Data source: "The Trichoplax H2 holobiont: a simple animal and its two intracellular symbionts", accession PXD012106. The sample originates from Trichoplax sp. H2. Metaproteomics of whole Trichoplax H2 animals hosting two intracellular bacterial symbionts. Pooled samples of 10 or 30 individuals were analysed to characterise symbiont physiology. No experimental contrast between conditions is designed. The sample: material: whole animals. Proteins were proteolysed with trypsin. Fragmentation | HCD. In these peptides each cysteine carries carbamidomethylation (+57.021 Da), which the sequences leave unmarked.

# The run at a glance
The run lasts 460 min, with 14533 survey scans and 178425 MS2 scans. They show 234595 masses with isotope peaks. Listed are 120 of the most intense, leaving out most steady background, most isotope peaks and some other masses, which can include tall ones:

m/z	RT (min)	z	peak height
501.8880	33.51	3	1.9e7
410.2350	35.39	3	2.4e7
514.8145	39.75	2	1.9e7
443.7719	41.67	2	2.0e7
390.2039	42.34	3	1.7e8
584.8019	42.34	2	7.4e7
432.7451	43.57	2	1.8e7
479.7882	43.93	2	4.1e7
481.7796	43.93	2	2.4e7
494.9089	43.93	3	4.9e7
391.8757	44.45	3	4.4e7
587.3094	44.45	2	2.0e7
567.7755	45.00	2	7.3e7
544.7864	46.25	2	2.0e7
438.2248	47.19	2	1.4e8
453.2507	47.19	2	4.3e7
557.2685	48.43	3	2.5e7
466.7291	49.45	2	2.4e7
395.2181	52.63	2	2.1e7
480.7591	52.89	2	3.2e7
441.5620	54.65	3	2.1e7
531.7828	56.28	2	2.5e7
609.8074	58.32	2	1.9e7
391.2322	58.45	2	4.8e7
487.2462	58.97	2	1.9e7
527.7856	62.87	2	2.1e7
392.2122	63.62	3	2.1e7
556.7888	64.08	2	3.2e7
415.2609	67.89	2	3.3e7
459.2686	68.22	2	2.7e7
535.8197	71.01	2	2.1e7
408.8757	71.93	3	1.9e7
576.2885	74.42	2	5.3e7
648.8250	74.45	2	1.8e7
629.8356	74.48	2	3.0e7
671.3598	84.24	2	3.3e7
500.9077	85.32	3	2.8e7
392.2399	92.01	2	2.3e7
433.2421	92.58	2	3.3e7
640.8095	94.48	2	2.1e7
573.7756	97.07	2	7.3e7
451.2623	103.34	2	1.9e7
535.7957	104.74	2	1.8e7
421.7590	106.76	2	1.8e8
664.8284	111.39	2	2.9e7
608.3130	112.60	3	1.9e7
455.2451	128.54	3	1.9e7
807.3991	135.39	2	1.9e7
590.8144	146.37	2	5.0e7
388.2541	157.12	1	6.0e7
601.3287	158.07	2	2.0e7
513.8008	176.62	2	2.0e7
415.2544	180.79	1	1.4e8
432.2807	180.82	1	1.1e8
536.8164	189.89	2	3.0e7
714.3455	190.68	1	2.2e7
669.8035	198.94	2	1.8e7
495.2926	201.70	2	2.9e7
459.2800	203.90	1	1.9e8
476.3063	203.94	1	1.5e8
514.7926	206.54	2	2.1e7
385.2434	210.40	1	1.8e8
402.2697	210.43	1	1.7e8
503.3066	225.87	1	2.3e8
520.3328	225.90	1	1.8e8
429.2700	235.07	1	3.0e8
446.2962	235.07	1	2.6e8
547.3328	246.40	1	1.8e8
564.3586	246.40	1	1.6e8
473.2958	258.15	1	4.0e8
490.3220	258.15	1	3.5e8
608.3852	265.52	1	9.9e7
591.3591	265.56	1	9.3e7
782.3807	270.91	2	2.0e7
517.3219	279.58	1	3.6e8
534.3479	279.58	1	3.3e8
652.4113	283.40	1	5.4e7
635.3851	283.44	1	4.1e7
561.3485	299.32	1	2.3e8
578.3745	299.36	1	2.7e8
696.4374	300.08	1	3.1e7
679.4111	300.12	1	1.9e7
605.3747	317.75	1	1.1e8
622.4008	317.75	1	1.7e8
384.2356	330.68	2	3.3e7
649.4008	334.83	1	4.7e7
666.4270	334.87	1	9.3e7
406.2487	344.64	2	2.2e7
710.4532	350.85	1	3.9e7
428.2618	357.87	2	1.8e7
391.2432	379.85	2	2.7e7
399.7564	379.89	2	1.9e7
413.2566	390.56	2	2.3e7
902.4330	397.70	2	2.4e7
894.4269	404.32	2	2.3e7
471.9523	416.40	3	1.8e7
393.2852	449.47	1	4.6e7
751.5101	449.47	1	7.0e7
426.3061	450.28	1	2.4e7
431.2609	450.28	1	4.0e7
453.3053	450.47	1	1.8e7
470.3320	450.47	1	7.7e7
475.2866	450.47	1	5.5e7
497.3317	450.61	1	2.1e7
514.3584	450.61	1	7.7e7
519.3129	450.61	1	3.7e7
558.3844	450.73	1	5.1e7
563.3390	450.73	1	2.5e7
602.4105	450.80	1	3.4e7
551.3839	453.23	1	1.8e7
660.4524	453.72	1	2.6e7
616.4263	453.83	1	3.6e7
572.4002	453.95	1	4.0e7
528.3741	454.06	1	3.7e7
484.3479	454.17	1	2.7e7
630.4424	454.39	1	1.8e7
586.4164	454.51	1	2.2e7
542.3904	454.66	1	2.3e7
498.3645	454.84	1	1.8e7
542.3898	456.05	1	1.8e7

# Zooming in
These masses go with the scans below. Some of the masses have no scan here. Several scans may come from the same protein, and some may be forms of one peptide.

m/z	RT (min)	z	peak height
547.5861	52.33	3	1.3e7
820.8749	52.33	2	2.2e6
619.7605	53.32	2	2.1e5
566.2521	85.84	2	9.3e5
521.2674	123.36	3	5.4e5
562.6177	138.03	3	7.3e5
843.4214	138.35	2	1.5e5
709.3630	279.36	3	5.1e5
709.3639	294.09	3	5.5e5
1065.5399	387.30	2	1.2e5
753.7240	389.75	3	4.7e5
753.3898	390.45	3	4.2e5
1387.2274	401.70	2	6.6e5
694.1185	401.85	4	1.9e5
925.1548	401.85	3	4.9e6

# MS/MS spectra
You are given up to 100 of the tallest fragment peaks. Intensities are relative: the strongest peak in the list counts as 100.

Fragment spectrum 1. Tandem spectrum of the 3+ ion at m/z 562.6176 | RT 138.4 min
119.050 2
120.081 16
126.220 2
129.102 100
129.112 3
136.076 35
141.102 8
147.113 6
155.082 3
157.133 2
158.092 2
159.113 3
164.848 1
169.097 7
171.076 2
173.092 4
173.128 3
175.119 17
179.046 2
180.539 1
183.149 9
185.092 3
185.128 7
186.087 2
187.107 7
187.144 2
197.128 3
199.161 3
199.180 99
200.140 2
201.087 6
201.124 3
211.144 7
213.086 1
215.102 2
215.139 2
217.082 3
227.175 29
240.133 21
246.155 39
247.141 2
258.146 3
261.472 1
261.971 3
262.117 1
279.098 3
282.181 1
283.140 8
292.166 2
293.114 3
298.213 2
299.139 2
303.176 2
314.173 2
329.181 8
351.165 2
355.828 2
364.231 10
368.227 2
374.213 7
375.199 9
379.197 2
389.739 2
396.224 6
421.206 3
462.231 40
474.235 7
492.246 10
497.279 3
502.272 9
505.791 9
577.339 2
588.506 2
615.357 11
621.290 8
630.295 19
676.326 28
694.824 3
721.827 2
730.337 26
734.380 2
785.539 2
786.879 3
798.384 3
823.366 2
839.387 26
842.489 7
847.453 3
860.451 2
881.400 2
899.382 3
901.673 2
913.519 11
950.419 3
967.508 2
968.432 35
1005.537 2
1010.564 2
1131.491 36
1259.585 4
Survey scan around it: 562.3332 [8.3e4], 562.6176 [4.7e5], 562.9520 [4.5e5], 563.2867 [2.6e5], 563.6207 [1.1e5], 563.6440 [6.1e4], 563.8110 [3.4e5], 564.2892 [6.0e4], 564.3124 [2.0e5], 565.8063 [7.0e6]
Assignment: LLAEKYEYDVSEAR (99%)
Source protein: Tr-type G domain-containing protein (TRIADDRAFT_37398, B3RSP1, Trichoplax adhaerens)
Annotated peaks: 129.112 Imm-R, 136.076 Imm-Y, 157.133 LA-CO internal, 158.092 y1-NH3+, 159.113 VS-CO internal, 169.097 VS-H2O internal, 173.092 AE-CO internal, 175.119 y1+, 185.128 LA internal, 187.107 VS internal, 199.180 a2+, 201.087 AE internal, 215.102 DV internal, 217.082 SE internal, 227.175 b2+, 240.133 EK-H2O internal, 246.155 y2+, 258.146 EK internal, 279.098 YD internal, 292.166 KY internal, 293.114 YE internal, 298.213 b3+, 314.173 LAE internal, 329.181 AEK internal, 375.199 y3+, 421.206 EKY internal, 462.231 y4+, 492.246 AEKY internal, 621.290 y10-H2O++, 630.295 y10++, 676.326 y6+, 694.824 y11++, 721.827 y12-NH3++, 730.337 y12++, 786.879 y13++, 839.387 y7+, 847.453 b7+, 950.419 y8-H2O+, 968.432 y8+, 1131.491 y9+, 1259.585 y10+

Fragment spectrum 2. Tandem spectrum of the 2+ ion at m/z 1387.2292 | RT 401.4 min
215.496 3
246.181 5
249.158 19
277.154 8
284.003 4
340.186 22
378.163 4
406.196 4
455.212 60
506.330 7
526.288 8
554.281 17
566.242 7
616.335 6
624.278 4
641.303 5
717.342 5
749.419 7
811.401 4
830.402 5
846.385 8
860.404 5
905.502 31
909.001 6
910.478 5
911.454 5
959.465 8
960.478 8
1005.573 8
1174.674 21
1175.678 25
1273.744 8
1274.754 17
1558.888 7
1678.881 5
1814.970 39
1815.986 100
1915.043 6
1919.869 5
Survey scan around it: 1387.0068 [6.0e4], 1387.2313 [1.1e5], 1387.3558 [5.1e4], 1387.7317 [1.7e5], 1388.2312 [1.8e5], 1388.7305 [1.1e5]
Assignment: YIEPIEDVPCGNIVGLVGVDQFLVK (90%)
Source protein: Tr-type G domain-containing protein (TRIADDRAFT_37398, B3RSP1, Trichoplax adhaerens)
Annotated peaks: 246.181 y2+, 249.158 a2+, 277.154 b2+, 340.186 IEP internal, 406.196 b3+, 455.212 PIED internal, 506.330 y4+, 554.281 PIEDV internal, 616.335 b5+, 641.303 PCGNIV internal, 749.419 y6+, 860.404 b7+, 905.502 y8+, 959.465 b8+, 1174.674 y11+, 1175.678 y11+ isotope, 1273.744 y12+, 1814.970 y17+

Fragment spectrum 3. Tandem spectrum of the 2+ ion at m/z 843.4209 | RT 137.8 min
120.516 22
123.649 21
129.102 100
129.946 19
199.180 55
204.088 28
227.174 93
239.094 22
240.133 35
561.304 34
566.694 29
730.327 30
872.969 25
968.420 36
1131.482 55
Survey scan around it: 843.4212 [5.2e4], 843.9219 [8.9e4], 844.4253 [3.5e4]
The same neutral mass as scan 1, at another charge. The peaks in common include that scan's b2+, y8+, y9+ and y12++.
Assignment: LLAEKYEYDVSEAR (90%)
Source protein: Tr-type G domain-containing protein (TRIADDRAFT_37398, B3RSP1, Trichoplax adhaerens)
Annotated peaks: 199.180 a2+, 227.174 b2+, 561.304 y5+, 730.327 y12++, 968.420 y8+, 1131.482 y9+

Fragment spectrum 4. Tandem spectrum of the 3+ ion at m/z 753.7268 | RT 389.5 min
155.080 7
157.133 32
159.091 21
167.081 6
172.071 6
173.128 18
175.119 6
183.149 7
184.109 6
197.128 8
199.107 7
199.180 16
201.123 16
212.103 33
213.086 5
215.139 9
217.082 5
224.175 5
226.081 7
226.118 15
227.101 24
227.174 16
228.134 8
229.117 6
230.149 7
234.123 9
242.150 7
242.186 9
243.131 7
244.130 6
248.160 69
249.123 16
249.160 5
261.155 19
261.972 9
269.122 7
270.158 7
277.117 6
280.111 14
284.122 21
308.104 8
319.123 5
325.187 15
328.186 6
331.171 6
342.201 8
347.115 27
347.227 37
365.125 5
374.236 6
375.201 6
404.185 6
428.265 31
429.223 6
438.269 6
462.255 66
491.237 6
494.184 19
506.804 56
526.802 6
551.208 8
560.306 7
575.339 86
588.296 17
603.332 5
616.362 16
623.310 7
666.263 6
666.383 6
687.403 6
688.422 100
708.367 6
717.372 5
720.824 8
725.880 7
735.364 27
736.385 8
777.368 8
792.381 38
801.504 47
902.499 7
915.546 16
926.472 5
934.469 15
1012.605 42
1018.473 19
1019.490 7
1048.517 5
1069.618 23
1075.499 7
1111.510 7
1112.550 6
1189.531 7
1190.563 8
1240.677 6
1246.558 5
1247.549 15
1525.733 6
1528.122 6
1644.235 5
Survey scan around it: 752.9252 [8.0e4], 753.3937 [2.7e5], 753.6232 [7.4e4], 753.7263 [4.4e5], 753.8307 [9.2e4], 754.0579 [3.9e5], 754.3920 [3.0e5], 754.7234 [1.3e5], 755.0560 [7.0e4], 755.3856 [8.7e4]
Assignment: KIWCFGPEGNGPNLLIDVTK with an M+1 precursor (99%)
Source protein: Tr-type G domain-containing protein (TRIADDRAFT_37398, B3RSP1, Trichoplax adhaerens)
Annotated peaks: 155.080 GP internal, 159.091 Imm-W, 172.071 GN internal, 173.128 VT-CO internal, 184.109 PN-CO internal, 199.107 PE-CO internal, 199.180 LL-CO internal, 201.123 VT internal, 212.103 PN internal, 224.175 b2-H2O+, 227.101 PE internal, 227.174 LL internal, 228.134 NL internal, 229.117 ID internal, 230.149 y2-H2O+, 242.186 b2+, 248.160 y2+, 269.122 NGP internal, 280.111 CF-CO internal, 284.122 GPE internal, 308.104 CF internal, 319.123 WC-CO internal, 325.187 PNL internal, 328.186 IDV internal, 342.201 LID internal, 347.115 WC internal, 347.227 y3+, 365.125 CFG internal, 428.265 b3+, 438.269 PNLL internal, 462.255 y4+, 494.184 WCF internal, 506.804 y9++, 526.802 y10-NH3++, 551.208 WCFG internal, 575.339 y5+, 588.296 b4+, 666.383 PNLLID internal, 688.422 y6+, 720.824 b13-NH3++, 735.364 b5+, 777.368 b14-NH3++, 792.381 b6+, 801.504 y7+, 915.546 y8+, 1012.605 y9+, 1018.473 b8+, 1069.618 y10+, 1075.499 b9+, 1189.531 b10+, 1240.677 y12+, 1246.558 b11+

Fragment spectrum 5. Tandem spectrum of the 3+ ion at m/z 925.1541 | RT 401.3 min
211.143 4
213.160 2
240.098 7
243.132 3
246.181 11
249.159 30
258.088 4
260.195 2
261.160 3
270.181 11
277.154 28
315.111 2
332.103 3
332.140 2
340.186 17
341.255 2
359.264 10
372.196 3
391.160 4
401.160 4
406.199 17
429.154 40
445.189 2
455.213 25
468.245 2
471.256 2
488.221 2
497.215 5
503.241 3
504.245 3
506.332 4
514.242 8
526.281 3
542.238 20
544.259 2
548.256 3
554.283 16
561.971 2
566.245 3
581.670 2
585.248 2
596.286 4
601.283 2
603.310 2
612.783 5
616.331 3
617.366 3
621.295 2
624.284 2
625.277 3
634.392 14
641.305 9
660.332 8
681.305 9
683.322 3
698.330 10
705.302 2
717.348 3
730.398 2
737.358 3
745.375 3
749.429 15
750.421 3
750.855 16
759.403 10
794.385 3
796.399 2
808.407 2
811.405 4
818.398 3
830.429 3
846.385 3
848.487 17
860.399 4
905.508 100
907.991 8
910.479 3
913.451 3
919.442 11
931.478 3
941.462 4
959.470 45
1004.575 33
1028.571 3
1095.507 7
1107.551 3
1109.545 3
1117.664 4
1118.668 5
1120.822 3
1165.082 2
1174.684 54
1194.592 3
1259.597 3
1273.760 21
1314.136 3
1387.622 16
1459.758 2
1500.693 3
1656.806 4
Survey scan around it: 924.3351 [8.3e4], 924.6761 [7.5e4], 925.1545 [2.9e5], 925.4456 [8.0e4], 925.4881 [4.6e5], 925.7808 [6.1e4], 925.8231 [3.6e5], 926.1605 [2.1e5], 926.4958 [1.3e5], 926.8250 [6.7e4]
The same neutral mass as scan 2, at another charge and at about the same time. The peaks in common include scan 2's b7+, b8+, y2+, y4+, y6+, y8+, y11+ and y12+.
Assignment: YIEPIEDVPCGNIVGLVGVDQFLVK (99%)
Source protein: Tr-type G domain-containing protein (TRIADDRAFT_37398, B3RSP1, Trichoplax adhaerens)
Annotated peaks: 211.143 PI internal, 213.160 IV internal, 243.132 IE internal, 246.181 y2+, 249.159 a2+, 258.088 PC internal, 261.160 FL internal, 270.181 IVG internal, 277.154 b2+, 315.111 PCG internal, 332.103 CGN internal, 340.186 IEP internal, 341.255 y3-H2O+, 359.264 y3+, 391.160 DQF internal, 406.199 b3+, 429.154 PCGN internal, 445.189 CGNI internal, 455.213 PIED internal, 503.241 b4+, 504.245 DQFL internal, 506.332 y4+, 542.238 PCGNI internal, 554.283 PIEDV internal, 616.331 b5+, 617.366 y5-NH3+, 634.392 y5+, 641.305 PCGNIV internal, 745.375 b6+, 749.429 y6+, 848.487 y7+, 860.399 b7+, 905.508 y8+, 907.991 y17++, 931.478 a8+, 941.462 b8-H2O+, 959.470 b8+, 1004.575 y9+, 1117.664 y10+, 1118.668 y10+ isotope, 1174.684 y11+, 1273.760 y12+, 1387.622 b12+, 1500.693 b13+, 1656.806 b15+

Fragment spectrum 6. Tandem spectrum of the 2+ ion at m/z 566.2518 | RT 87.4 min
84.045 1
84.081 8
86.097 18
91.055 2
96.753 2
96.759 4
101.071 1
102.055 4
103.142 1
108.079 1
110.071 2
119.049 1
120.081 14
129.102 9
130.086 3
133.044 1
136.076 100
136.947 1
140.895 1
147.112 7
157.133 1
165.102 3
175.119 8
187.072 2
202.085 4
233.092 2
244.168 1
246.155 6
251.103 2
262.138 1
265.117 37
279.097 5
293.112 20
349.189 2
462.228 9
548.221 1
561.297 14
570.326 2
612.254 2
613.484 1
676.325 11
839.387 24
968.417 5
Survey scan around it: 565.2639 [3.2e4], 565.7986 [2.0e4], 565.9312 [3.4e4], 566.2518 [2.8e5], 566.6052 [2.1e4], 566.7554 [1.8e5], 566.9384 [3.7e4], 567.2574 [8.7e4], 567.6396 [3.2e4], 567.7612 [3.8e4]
Against scan 1, the neutral mass is about 554.34 Da lighter. Recurring here: scan 1's y1+, y2+, y4+, y6+ and y7+. Shifted by that mass: that scan's b7+ to 293.112 (b2+ here).
Assignment: YEYDVSEAR (99%)
Source protein: Tr-type G domain-containing protein (TRIADDRAFT_37398, B3RSP1, Trichoplax adhaerens)
Annotated peaks: 84.045 Imm-E-H2O, 102.055 Imm-E, 136.076 Imm-Y, 175.119 y1+, 246.155 y2+, 251.103 YD-CO internal, 265.117 a2+, 279.097 YD internal, 293.112 b2+, 462.228 y4+, 561.297 y5+, 676.325 y6+, 839.387 y7+

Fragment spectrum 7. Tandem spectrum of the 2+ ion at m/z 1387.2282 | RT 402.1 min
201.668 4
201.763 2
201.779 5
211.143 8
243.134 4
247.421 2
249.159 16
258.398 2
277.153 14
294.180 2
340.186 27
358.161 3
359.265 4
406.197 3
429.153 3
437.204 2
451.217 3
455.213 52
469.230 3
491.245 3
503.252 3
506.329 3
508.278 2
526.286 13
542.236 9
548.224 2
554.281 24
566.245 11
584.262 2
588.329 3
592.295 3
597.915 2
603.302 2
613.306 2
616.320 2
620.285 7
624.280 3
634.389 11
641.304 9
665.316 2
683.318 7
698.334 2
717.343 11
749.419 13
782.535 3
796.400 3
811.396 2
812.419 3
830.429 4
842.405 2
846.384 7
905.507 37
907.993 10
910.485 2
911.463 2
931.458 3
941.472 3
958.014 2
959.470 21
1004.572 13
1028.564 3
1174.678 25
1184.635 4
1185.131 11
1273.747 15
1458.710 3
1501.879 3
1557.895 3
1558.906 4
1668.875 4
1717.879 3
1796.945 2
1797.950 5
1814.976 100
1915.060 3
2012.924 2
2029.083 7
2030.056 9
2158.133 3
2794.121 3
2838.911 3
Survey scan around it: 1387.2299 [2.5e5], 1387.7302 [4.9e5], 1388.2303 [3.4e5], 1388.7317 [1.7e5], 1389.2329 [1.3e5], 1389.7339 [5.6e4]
The same neutral mass as scan 5, in a different charge state. The peaks in common include that scan's y4+, y5+, y6+, y8+, y9+, y11+, y12+ and y17++.
Assignment: YIEPIEDVPCGNIVGLVGVDQFLVK (99%)
Source protein: Tr-type G domain-containing protein (TRIADDRAFT_37398, B3RSP1, Trichoplax adhaerens)
Annotated peaks: 211.143 PI internal, 243.134 IE internal, 249.159 a2+, 277.153 b2+, 340.186 IEP internal, 358.161 IED internal, 359.265 y3+, 406.197 b3+, 429.153 PCGN internal, 455.213 PIED internal, 469.230 EPIE internal, 503.252 b4+, 506.329 y4+, 542.236 PCGNI internal, 554.281 PIEDV internal, 634.389 y5+, 641.304 PCGNIV internal, 749.419 y6+, 905.507 y8+, 907.993 y17++, 959.470 b8+, 1004.572 y9+, 1174.678 y11+, 1184.635 y22++, 1185.131 y22++ isotope, 1273.747 y12+, 1557.895 y15+, 1558.906 y15+ isotope, 1797.950 y17-NH3+, 1814.976 y17+, 2029.083 y19+, 2158.133 y20+

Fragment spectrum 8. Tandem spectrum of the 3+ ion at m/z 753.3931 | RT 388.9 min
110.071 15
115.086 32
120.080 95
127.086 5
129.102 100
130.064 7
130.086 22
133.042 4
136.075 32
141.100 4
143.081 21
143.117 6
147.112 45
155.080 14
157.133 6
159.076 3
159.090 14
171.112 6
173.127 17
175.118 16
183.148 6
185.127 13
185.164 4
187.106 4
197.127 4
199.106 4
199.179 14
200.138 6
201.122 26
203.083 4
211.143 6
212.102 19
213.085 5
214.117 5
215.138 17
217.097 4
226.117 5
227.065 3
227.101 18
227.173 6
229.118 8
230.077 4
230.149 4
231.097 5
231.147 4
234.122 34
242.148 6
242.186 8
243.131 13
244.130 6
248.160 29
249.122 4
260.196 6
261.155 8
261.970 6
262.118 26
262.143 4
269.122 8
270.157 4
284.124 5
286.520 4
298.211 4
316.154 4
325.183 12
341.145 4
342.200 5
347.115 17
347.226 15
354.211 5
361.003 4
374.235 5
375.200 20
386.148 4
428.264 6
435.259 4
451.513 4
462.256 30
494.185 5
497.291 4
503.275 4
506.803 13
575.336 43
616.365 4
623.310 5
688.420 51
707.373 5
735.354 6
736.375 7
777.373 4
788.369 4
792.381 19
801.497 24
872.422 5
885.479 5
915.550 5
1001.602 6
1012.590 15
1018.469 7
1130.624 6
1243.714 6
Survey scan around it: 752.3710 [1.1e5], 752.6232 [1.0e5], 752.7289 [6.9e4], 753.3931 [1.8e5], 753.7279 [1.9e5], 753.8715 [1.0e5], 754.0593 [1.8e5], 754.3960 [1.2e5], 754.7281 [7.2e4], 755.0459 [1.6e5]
Assignment: KIWCFGPEGNGPNLLIDVTK (99%)
Source protein: Tr-type G domain-containing protein (TRIADDRAFT_37398, B3RSP1, Trichoplax adhaerens)
Annotated peaks: 120.080 Imm-F, 129.102 y1-H2O+, 130.086 y1-NH3+, 133.042 Imm-C(cam), 147.112 y1+, 159.090 Imm-W, 230.149 y2-H2O+, 242.186 b2+, 248.160 y2+, 269.122 NGP internal, 284.124 GPE internal, 325.183 PNL internal, 341.145 GPEG internal, 342.200 LID internal, 347.226 y3+, 428.264 b3+, 462.256 y4+, 494.185 WCF internal, 506.803 y9++, 575.336 y5+, 688.420 y6+, 735.354 b5+, 792.381 b6+, 801.497 y7+, 915.550 y8+, 1012.590 y9+, 1018.469 b8+

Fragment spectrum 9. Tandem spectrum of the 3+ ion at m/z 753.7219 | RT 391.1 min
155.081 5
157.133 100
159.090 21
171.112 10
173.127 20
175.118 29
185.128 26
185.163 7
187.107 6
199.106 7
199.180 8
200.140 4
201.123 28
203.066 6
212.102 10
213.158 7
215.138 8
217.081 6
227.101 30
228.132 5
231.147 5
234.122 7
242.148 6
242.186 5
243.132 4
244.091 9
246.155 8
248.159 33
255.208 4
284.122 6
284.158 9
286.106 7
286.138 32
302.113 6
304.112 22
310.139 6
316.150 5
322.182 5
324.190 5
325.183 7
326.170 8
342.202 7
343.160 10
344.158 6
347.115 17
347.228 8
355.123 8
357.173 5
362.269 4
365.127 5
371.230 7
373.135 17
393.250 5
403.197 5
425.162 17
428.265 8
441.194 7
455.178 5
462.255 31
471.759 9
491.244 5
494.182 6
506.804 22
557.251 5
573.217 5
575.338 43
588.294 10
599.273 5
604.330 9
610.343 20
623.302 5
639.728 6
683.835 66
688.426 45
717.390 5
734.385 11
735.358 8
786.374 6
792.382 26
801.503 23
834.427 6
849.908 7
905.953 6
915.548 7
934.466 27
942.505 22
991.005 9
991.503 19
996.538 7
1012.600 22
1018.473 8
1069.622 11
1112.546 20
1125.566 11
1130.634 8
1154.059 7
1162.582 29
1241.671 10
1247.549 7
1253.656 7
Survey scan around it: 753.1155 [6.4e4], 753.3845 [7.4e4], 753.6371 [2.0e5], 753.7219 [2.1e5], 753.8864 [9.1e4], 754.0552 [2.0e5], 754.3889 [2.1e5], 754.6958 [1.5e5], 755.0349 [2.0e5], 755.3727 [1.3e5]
Relative to scan 8, this peptide measures about 0.99 Da heavier. Recurring here: that scan's y3+, y4+, y5+, y6+, y7+, y8+, y9+ and y9++.
Assignment: KIWCFGPEGN[+0.9840]GPNLLIDVTK (98%)
Source protein: Tr-type G domain-containing protein (TRIADDRAFT_37398, B3RSP1, Trichoplax adhaerens)
Annotated peaks: 159.090 Imm-W, 242.186 b2+, 248.159 y2+, 284.122 GPE internal, 286.138 b4-NH3++, 316.150 DVT internal, 325.183 PNL internal, 342.202 LID internal, 347.228 y3+, 365.127 CFG internal, 428.265 b3+, 462.255 y4+, 494.182 WCF internal, 506.804 y9++, 575.338 y5+, 588.294 b4+, 688.426 y6+, 734.385 y14++, 735.358 b5+, 786.374 b14++, 792.382 b6+, 801.503 y7+, 915.548 y8+, 1012.600 y9+, 1018.473 b8+, 1069.622 y10+, 1241.671 y12+, 1247.549 b11+

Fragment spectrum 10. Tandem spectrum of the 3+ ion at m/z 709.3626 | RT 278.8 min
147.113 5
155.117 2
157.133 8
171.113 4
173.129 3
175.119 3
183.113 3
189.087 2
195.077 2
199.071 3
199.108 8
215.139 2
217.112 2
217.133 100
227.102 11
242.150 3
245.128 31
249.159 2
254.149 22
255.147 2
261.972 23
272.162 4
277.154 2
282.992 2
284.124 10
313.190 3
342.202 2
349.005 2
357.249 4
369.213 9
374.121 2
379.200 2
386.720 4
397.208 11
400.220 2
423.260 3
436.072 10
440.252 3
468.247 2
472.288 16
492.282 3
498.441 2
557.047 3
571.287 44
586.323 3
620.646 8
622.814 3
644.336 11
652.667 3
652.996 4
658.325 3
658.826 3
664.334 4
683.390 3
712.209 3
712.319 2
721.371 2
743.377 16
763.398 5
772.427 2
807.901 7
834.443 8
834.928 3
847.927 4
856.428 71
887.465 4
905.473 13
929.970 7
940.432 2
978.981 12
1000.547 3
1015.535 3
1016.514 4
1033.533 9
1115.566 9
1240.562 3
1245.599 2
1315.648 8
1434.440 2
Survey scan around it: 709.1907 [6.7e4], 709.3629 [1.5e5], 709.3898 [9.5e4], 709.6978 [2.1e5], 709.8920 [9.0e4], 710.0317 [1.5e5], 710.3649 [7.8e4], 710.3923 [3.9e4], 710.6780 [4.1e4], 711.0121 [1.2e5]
Assignment: AVPFPEGLAEDIDKGDVTPR (99%)
Source protein: Tr-type G domain-containing protein (TRIADDRAFT_37398, B3RSP1, Trichoplax adhaerens)
Annotated peaks: 171.113 b2+, 175.119 y1+, 242.150 GLA internal, 255.147 y2-NH3+, 284.124 PEG internal, 386.720 y7++, 397.208 PEGL internal, 400.220 KGDV internal, 468.247 PEGLA internal, 472.288 y4+, 622.814 y11++, 644.336 y6+, 658.325 y12++, 658.826 y12++ isotope, 743.377 y14++, 772.427 y7+, 807.901 y15++, 856.428 y16++, 887.465 y8+, 929.970 y17++, 1000.547 y9+, 1115.566 y10+, 1315.648 y12+
Another precursor seems to contribute: ISAIQAAVGDLMTK [z=2] - 147.113 y1+, 272.162 b3+, 379.200 y3+, 492.282 y4+, 664.334 y6+, 763.398 y7+, 834.443 y8+, 905.473 y9+, 1033.533 y10+

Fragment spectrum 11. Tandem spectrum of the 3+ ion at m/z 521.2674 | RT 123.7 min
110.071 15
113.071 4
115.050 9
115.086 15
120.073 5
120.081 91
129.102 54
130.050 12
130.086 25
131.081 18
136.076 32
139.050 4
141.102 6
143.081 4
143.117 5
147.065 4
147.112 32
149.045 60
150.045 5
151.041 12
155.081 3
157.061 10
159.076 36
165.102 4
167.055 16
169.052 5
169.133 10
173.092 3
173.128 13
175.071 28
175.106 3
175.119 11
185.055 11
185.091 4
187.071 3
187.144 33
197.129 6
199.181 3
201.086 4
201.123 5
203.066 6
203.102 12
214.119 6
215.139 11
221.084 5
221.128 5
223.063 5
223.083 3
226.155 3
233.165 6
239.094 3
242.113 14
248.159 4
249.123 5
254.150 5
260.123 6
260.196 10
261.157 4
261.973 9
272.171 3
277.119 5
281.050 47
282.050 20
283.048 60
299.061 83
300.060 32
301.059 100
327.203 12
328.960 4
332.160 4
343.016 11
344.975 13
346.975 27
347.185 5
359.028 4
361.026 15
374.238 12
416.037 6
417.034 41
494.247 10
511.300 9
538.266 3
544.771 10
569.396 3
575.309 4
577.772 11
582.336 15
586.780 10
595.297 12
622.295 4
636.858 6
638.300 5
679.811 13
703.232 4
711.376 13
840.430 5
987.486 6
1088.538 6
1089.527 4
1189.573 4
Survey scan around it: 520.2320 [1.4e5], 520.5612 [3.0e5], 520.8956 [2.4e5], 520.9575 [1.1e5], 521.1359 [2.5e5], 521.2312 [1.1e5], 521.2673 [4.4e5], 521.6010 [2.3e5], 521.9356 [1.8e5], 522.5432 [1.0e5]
Assignment: TGTITTFEEAHNLK (99%)
Source protein: Tr-type G domain-containing protein (TRIADDRAFT_37398, B3RSP1, Trichoplax adhaerens)
Annotated peaks: 110.071 Imm-H, 120.081 Imm-F, 129.102 y1-H2O+, 130.086 y1-NH3+, 131.081 a2+, 147.112 y1+, 159.076 b2+, 242.113 b3-H2O+, 260.123 b3+, 260.196 y2+, 347.185 y6-H2O++, 374.238 y3+, 494.247 y8++, 511.300 y4+, 544.771 y9++, 582.336 y5+, 586.780 y10-NH3++, 595.297 y10++, 711.376 y6+, 987.486 y8+, 1088.538 y9+, 1189.573 y10+

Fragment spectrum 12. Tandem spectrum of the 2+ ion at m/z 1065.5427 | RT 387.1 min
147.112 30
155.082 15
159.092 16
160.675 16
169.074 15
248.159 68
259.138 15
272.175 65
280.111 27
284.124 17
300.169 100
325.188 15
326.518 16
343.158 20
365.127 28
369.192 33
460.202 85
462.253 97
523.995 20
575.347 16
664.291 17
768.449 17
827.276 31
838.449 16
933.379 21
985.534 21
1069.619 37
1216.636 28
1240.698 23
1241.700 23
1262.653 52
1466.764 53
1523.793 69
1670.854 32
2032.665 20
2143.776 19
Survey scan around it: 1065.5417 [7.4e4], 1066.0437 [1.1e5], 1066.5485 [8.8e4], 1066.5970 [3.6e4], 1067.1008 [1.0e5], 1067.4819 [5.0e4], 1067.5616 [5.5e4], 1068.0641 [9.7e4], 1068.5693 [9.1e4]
Relative to scan 8, this peptide measures about 128.09 Da lighter. Recurring here: that scan's y1+, y2+, y4+ and y5+. Shifted by that mass: scan 8's b3+ to 300.169 (b2+ here), b6+ to 664.291 (b5+ here).
Assignment: IWCFGPEGNGPNLLIDVTK (99%)
Source protein: Tr-type G domain-containing protein (TRIADDRAFT_37398, B3RSP1, Trichoplax adhaerens)
Annotated peaks: 147.112 y1+, 155.082 GP internal, 159.092 Imm-W, 248.159 y2+, 272.175 a2+, 284.124 GPE internal, 300.169 b2+, 325.188 PNL internal, 365.127 CFG internal, 460.202 b3+, 462.253 y4+, 575.347 y5+, 664.291 b5+, 1069.619 y10+, 1240.698 y12+, 1241.700 y12+ isotope, 1466.764 y14+, 1523.793 y15+, 1670.854 y16+

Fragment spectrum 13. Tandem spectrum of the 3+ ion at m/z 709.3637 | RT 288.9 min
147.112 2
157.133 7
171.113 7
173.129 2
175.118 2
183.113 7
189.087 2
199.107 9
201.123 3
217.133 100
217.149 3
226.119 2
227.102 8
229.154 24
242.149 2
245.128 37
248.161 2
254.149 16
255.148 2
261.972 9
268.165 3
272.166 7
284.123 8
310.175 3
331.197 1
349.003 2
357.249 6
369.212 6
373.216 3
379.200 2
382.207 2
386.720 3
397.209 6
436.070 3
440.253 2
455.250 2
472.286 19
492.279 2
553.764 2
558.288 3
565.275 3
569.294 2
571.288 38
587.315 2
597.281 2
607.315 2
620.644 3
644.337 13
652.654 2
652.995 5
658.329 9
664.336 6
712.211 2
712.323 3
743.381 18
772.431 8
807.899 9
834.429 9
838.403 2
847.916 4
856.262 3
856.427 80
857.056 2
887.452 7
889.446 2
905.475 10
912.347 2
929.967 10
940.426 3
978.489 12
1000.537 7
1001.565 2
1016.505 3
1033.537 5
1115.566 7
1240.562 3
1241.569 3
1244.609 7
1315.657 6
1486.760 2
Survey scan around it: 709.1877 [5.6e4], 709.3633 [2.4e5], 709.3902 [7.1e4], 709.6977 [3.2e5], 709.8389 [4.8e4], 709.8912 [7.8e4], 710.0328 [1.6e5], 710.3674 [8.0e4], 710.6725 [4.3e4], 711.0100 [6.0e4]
Same precursor as scan 10, but 10 min later. The peaks in common include scan 10's y9+, y10+, y12+, y12++, y14++, y15++, y16++ and y17++.
Assignment: AVPFPEGLAEDIDKGDVTPR (99%)
Source protein: Tr-type G domain-containing protein (TRIADDRAFT_37398, B3RSP1, Trichoplax adhaerens)
Annotated peaks: 171.113 b2+, 175.118 y1+, 242.149 GLA internal, 255.148 y2-NH3+, 268.165 b3+, 284.123 PEG internal, 373.216 y3+, 386.720 y7++, 397.209 PEGL internal, 472.286 y4+, 558.288 y10++, 587.315 y5+, 644.337 y6+, 658.329 y12++, 743.381 y14++, 772.431 y7+, 807.899 y15++, 847.916 y16-NH3++, 856.427 y16++, 887.452 y8+, 929.967 y17++, 978.489 y18++, 1000.537 y9+, 1115.566 y10+, 1244.609 y11+, 1315.657 y12+
Another precursor seems to contribute: ISAIQAAVGDLMTK [z=2] - 147.112 y1+, 201.123 b2+, 248.161 y2+, 379.200 y3+, 607.315 y5+, 664.336 y6+, 905.475 y9+, 1033.537 y10+

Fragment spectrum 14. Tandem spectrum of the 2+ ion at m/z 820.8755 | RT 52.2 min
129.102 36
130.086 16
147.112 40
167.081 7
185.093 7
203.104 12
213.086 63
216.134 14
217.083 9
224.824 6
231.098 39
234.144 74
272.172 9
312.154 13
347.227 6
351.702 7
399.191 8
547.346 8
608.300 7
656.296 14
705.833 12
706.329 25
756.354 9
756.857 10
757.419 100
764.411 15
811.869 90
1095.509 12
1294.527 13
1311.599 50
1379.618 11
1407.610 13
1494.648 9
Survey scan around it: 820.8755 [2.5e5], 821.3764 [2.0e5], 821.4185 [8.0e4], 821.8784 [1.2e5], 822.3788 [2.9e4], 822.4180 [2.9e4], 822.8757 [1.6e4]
Assignment: ETVSEESDRTCLSK (99%)
Source protein: Tr-type G domain-containing protein (TRIADDRAFT_37398, B3RSP1, Trichoplax adhaerens)
Annotated peaks: 129.102 y1-H2O+, 130.086 y1-NH3+, 147.112 y1+, 203.104 a2+, 213.086 b2-H2O+, 216.134 y2-H2O+, 217.083 SE internal, 231.098 b2+, 234.144 y2+, 312.154 b3-H2O+, 347.227 y3+, 399.191 b4-H2O+, 608.300 y5+, 656.296 y11++, 705.833 y12++, 756.354 y13++, 756.857 y13++ isotope, 764.411 y6+, 811.869 precursor-H2O++, 1095.509 y9+, 1294.527 b11+, 1311.599 y11+, 1379.618 a12+, 1407.610 b12+, 1494.648 b13+

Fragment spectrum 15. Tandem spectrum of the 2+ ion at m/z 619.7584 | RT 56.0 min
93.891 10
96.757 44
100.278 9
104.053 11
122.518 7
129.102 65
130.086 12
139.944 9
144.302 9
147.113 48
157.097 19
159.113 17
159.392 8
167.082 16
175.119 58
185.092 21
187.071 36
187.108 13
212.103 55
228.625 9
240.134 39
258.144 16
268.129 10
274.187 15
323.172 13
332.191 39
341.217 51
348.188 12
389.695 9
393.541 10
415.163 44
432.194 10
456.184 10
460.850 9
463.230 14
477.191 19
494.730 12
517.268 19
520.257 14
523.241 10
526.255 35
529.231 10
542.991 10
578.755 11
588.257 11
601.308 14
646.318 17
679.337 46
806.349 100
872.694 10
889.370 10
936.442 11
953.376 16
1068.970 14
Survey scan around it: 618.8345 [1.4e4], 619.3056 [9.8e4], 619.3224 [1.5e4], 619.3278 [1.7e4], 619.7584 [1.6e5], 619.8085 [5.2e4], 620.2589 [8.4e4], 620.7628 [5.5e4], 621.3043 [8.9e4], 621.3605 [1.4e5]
Assignment: EGVM[+15.9949]CEENVR (99%)
Source protein: Tr-type G domain-containing protein (TRIADDRAFT_37398, B3RSP1, Trichoplax adhaerens)
Annotated peaks: 104.053 Imm-M, 175.119 y1+, 187.071 b2+, 258.144 a3+, 268.129 b3-H2O+, 274.187 y2+, 415.163 b4-H2O+, 477.191 y7++, 517.268 y4+, 646.318 y5+, 806.349 y6+, 953.376 y7+

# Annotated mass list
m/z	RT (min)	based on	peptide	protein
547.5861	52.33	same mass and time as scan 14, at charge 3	ETVSEESDRTCLSK	Tr-type G domain-containing protein (B3RSP1)
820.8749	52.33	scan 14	ETVSEESDRTCLSK	Tr-type G domain-containing protein (B3RSP1)
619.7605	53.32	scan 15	EGVM[+15.9949]CEENVR	Tr-type G domain-containing protein (B3RSP1)
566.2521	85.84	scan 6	YEYDVSEAR	Tr-type G domain-containing protein (B3RSP1)
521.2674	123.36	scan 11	TGTITTFEEAHNLK	Tr-type G domain-containing protein (B3RSP1)
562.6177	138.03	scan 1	LLAEKYEYDVSEAR	Tr-type G domain-containing protein (B3RSP1)
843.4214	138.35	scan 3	LLAEKYEYDVSEAR	Tr-type G domain-containing protein (B3RSP1)
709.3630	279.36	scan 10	AVPFPEGLAEDIDKGDVTPR	Tr-type G domain-containing protein (B3RSP1)
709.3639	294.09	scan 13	AVPFPEGLAEDIDKGDVTPR	Tr-type G domain-containing protein (B3RSP1)
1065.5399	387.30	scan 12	IWCFGPEGNGPNLLIDVTK	Tr-type G domain-containing protein (B3RSP1)
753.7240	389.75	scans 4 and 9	KIWCFGPEGNGPNLLIDVTK with an M+1 precursor	Tr-type G domain-containing protein (B3RSP1)
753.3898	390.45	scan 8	KIWCFGPEGNGPNLLIDVTK	Tr-type G domain-containing protein (B3RSP1)
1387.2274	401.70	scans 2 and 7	YIEPIEDVPCGNIVGLVGVDQFLVK	Tr-type G domain-containing protein (B3RSP1)
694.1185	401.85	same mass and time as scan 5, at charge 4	YIEPIEDVPCGNIVGLVGVDQFLVK	Tr-type G domain-containing protein (B3RSP1)
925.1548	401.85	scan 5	YIEPIEDVPCGNIVGLVGVDQFLVK	Tr-type G domain-containing protein (B3RSP1)

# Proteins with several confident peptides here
- Scans 1, 2, 3, 4, 5, 6, 7, 8, 9, 10, 11, 12, 13, 14 and 15: 9 peptides of Tr-type G domain-containing protein (TRIADDRAFT_37398, B3RSP1, Trichoplax adhaerens). These scans cover residues 427-465, 551-564, 576-595, 604-637 and 659-668 of its 828 residues.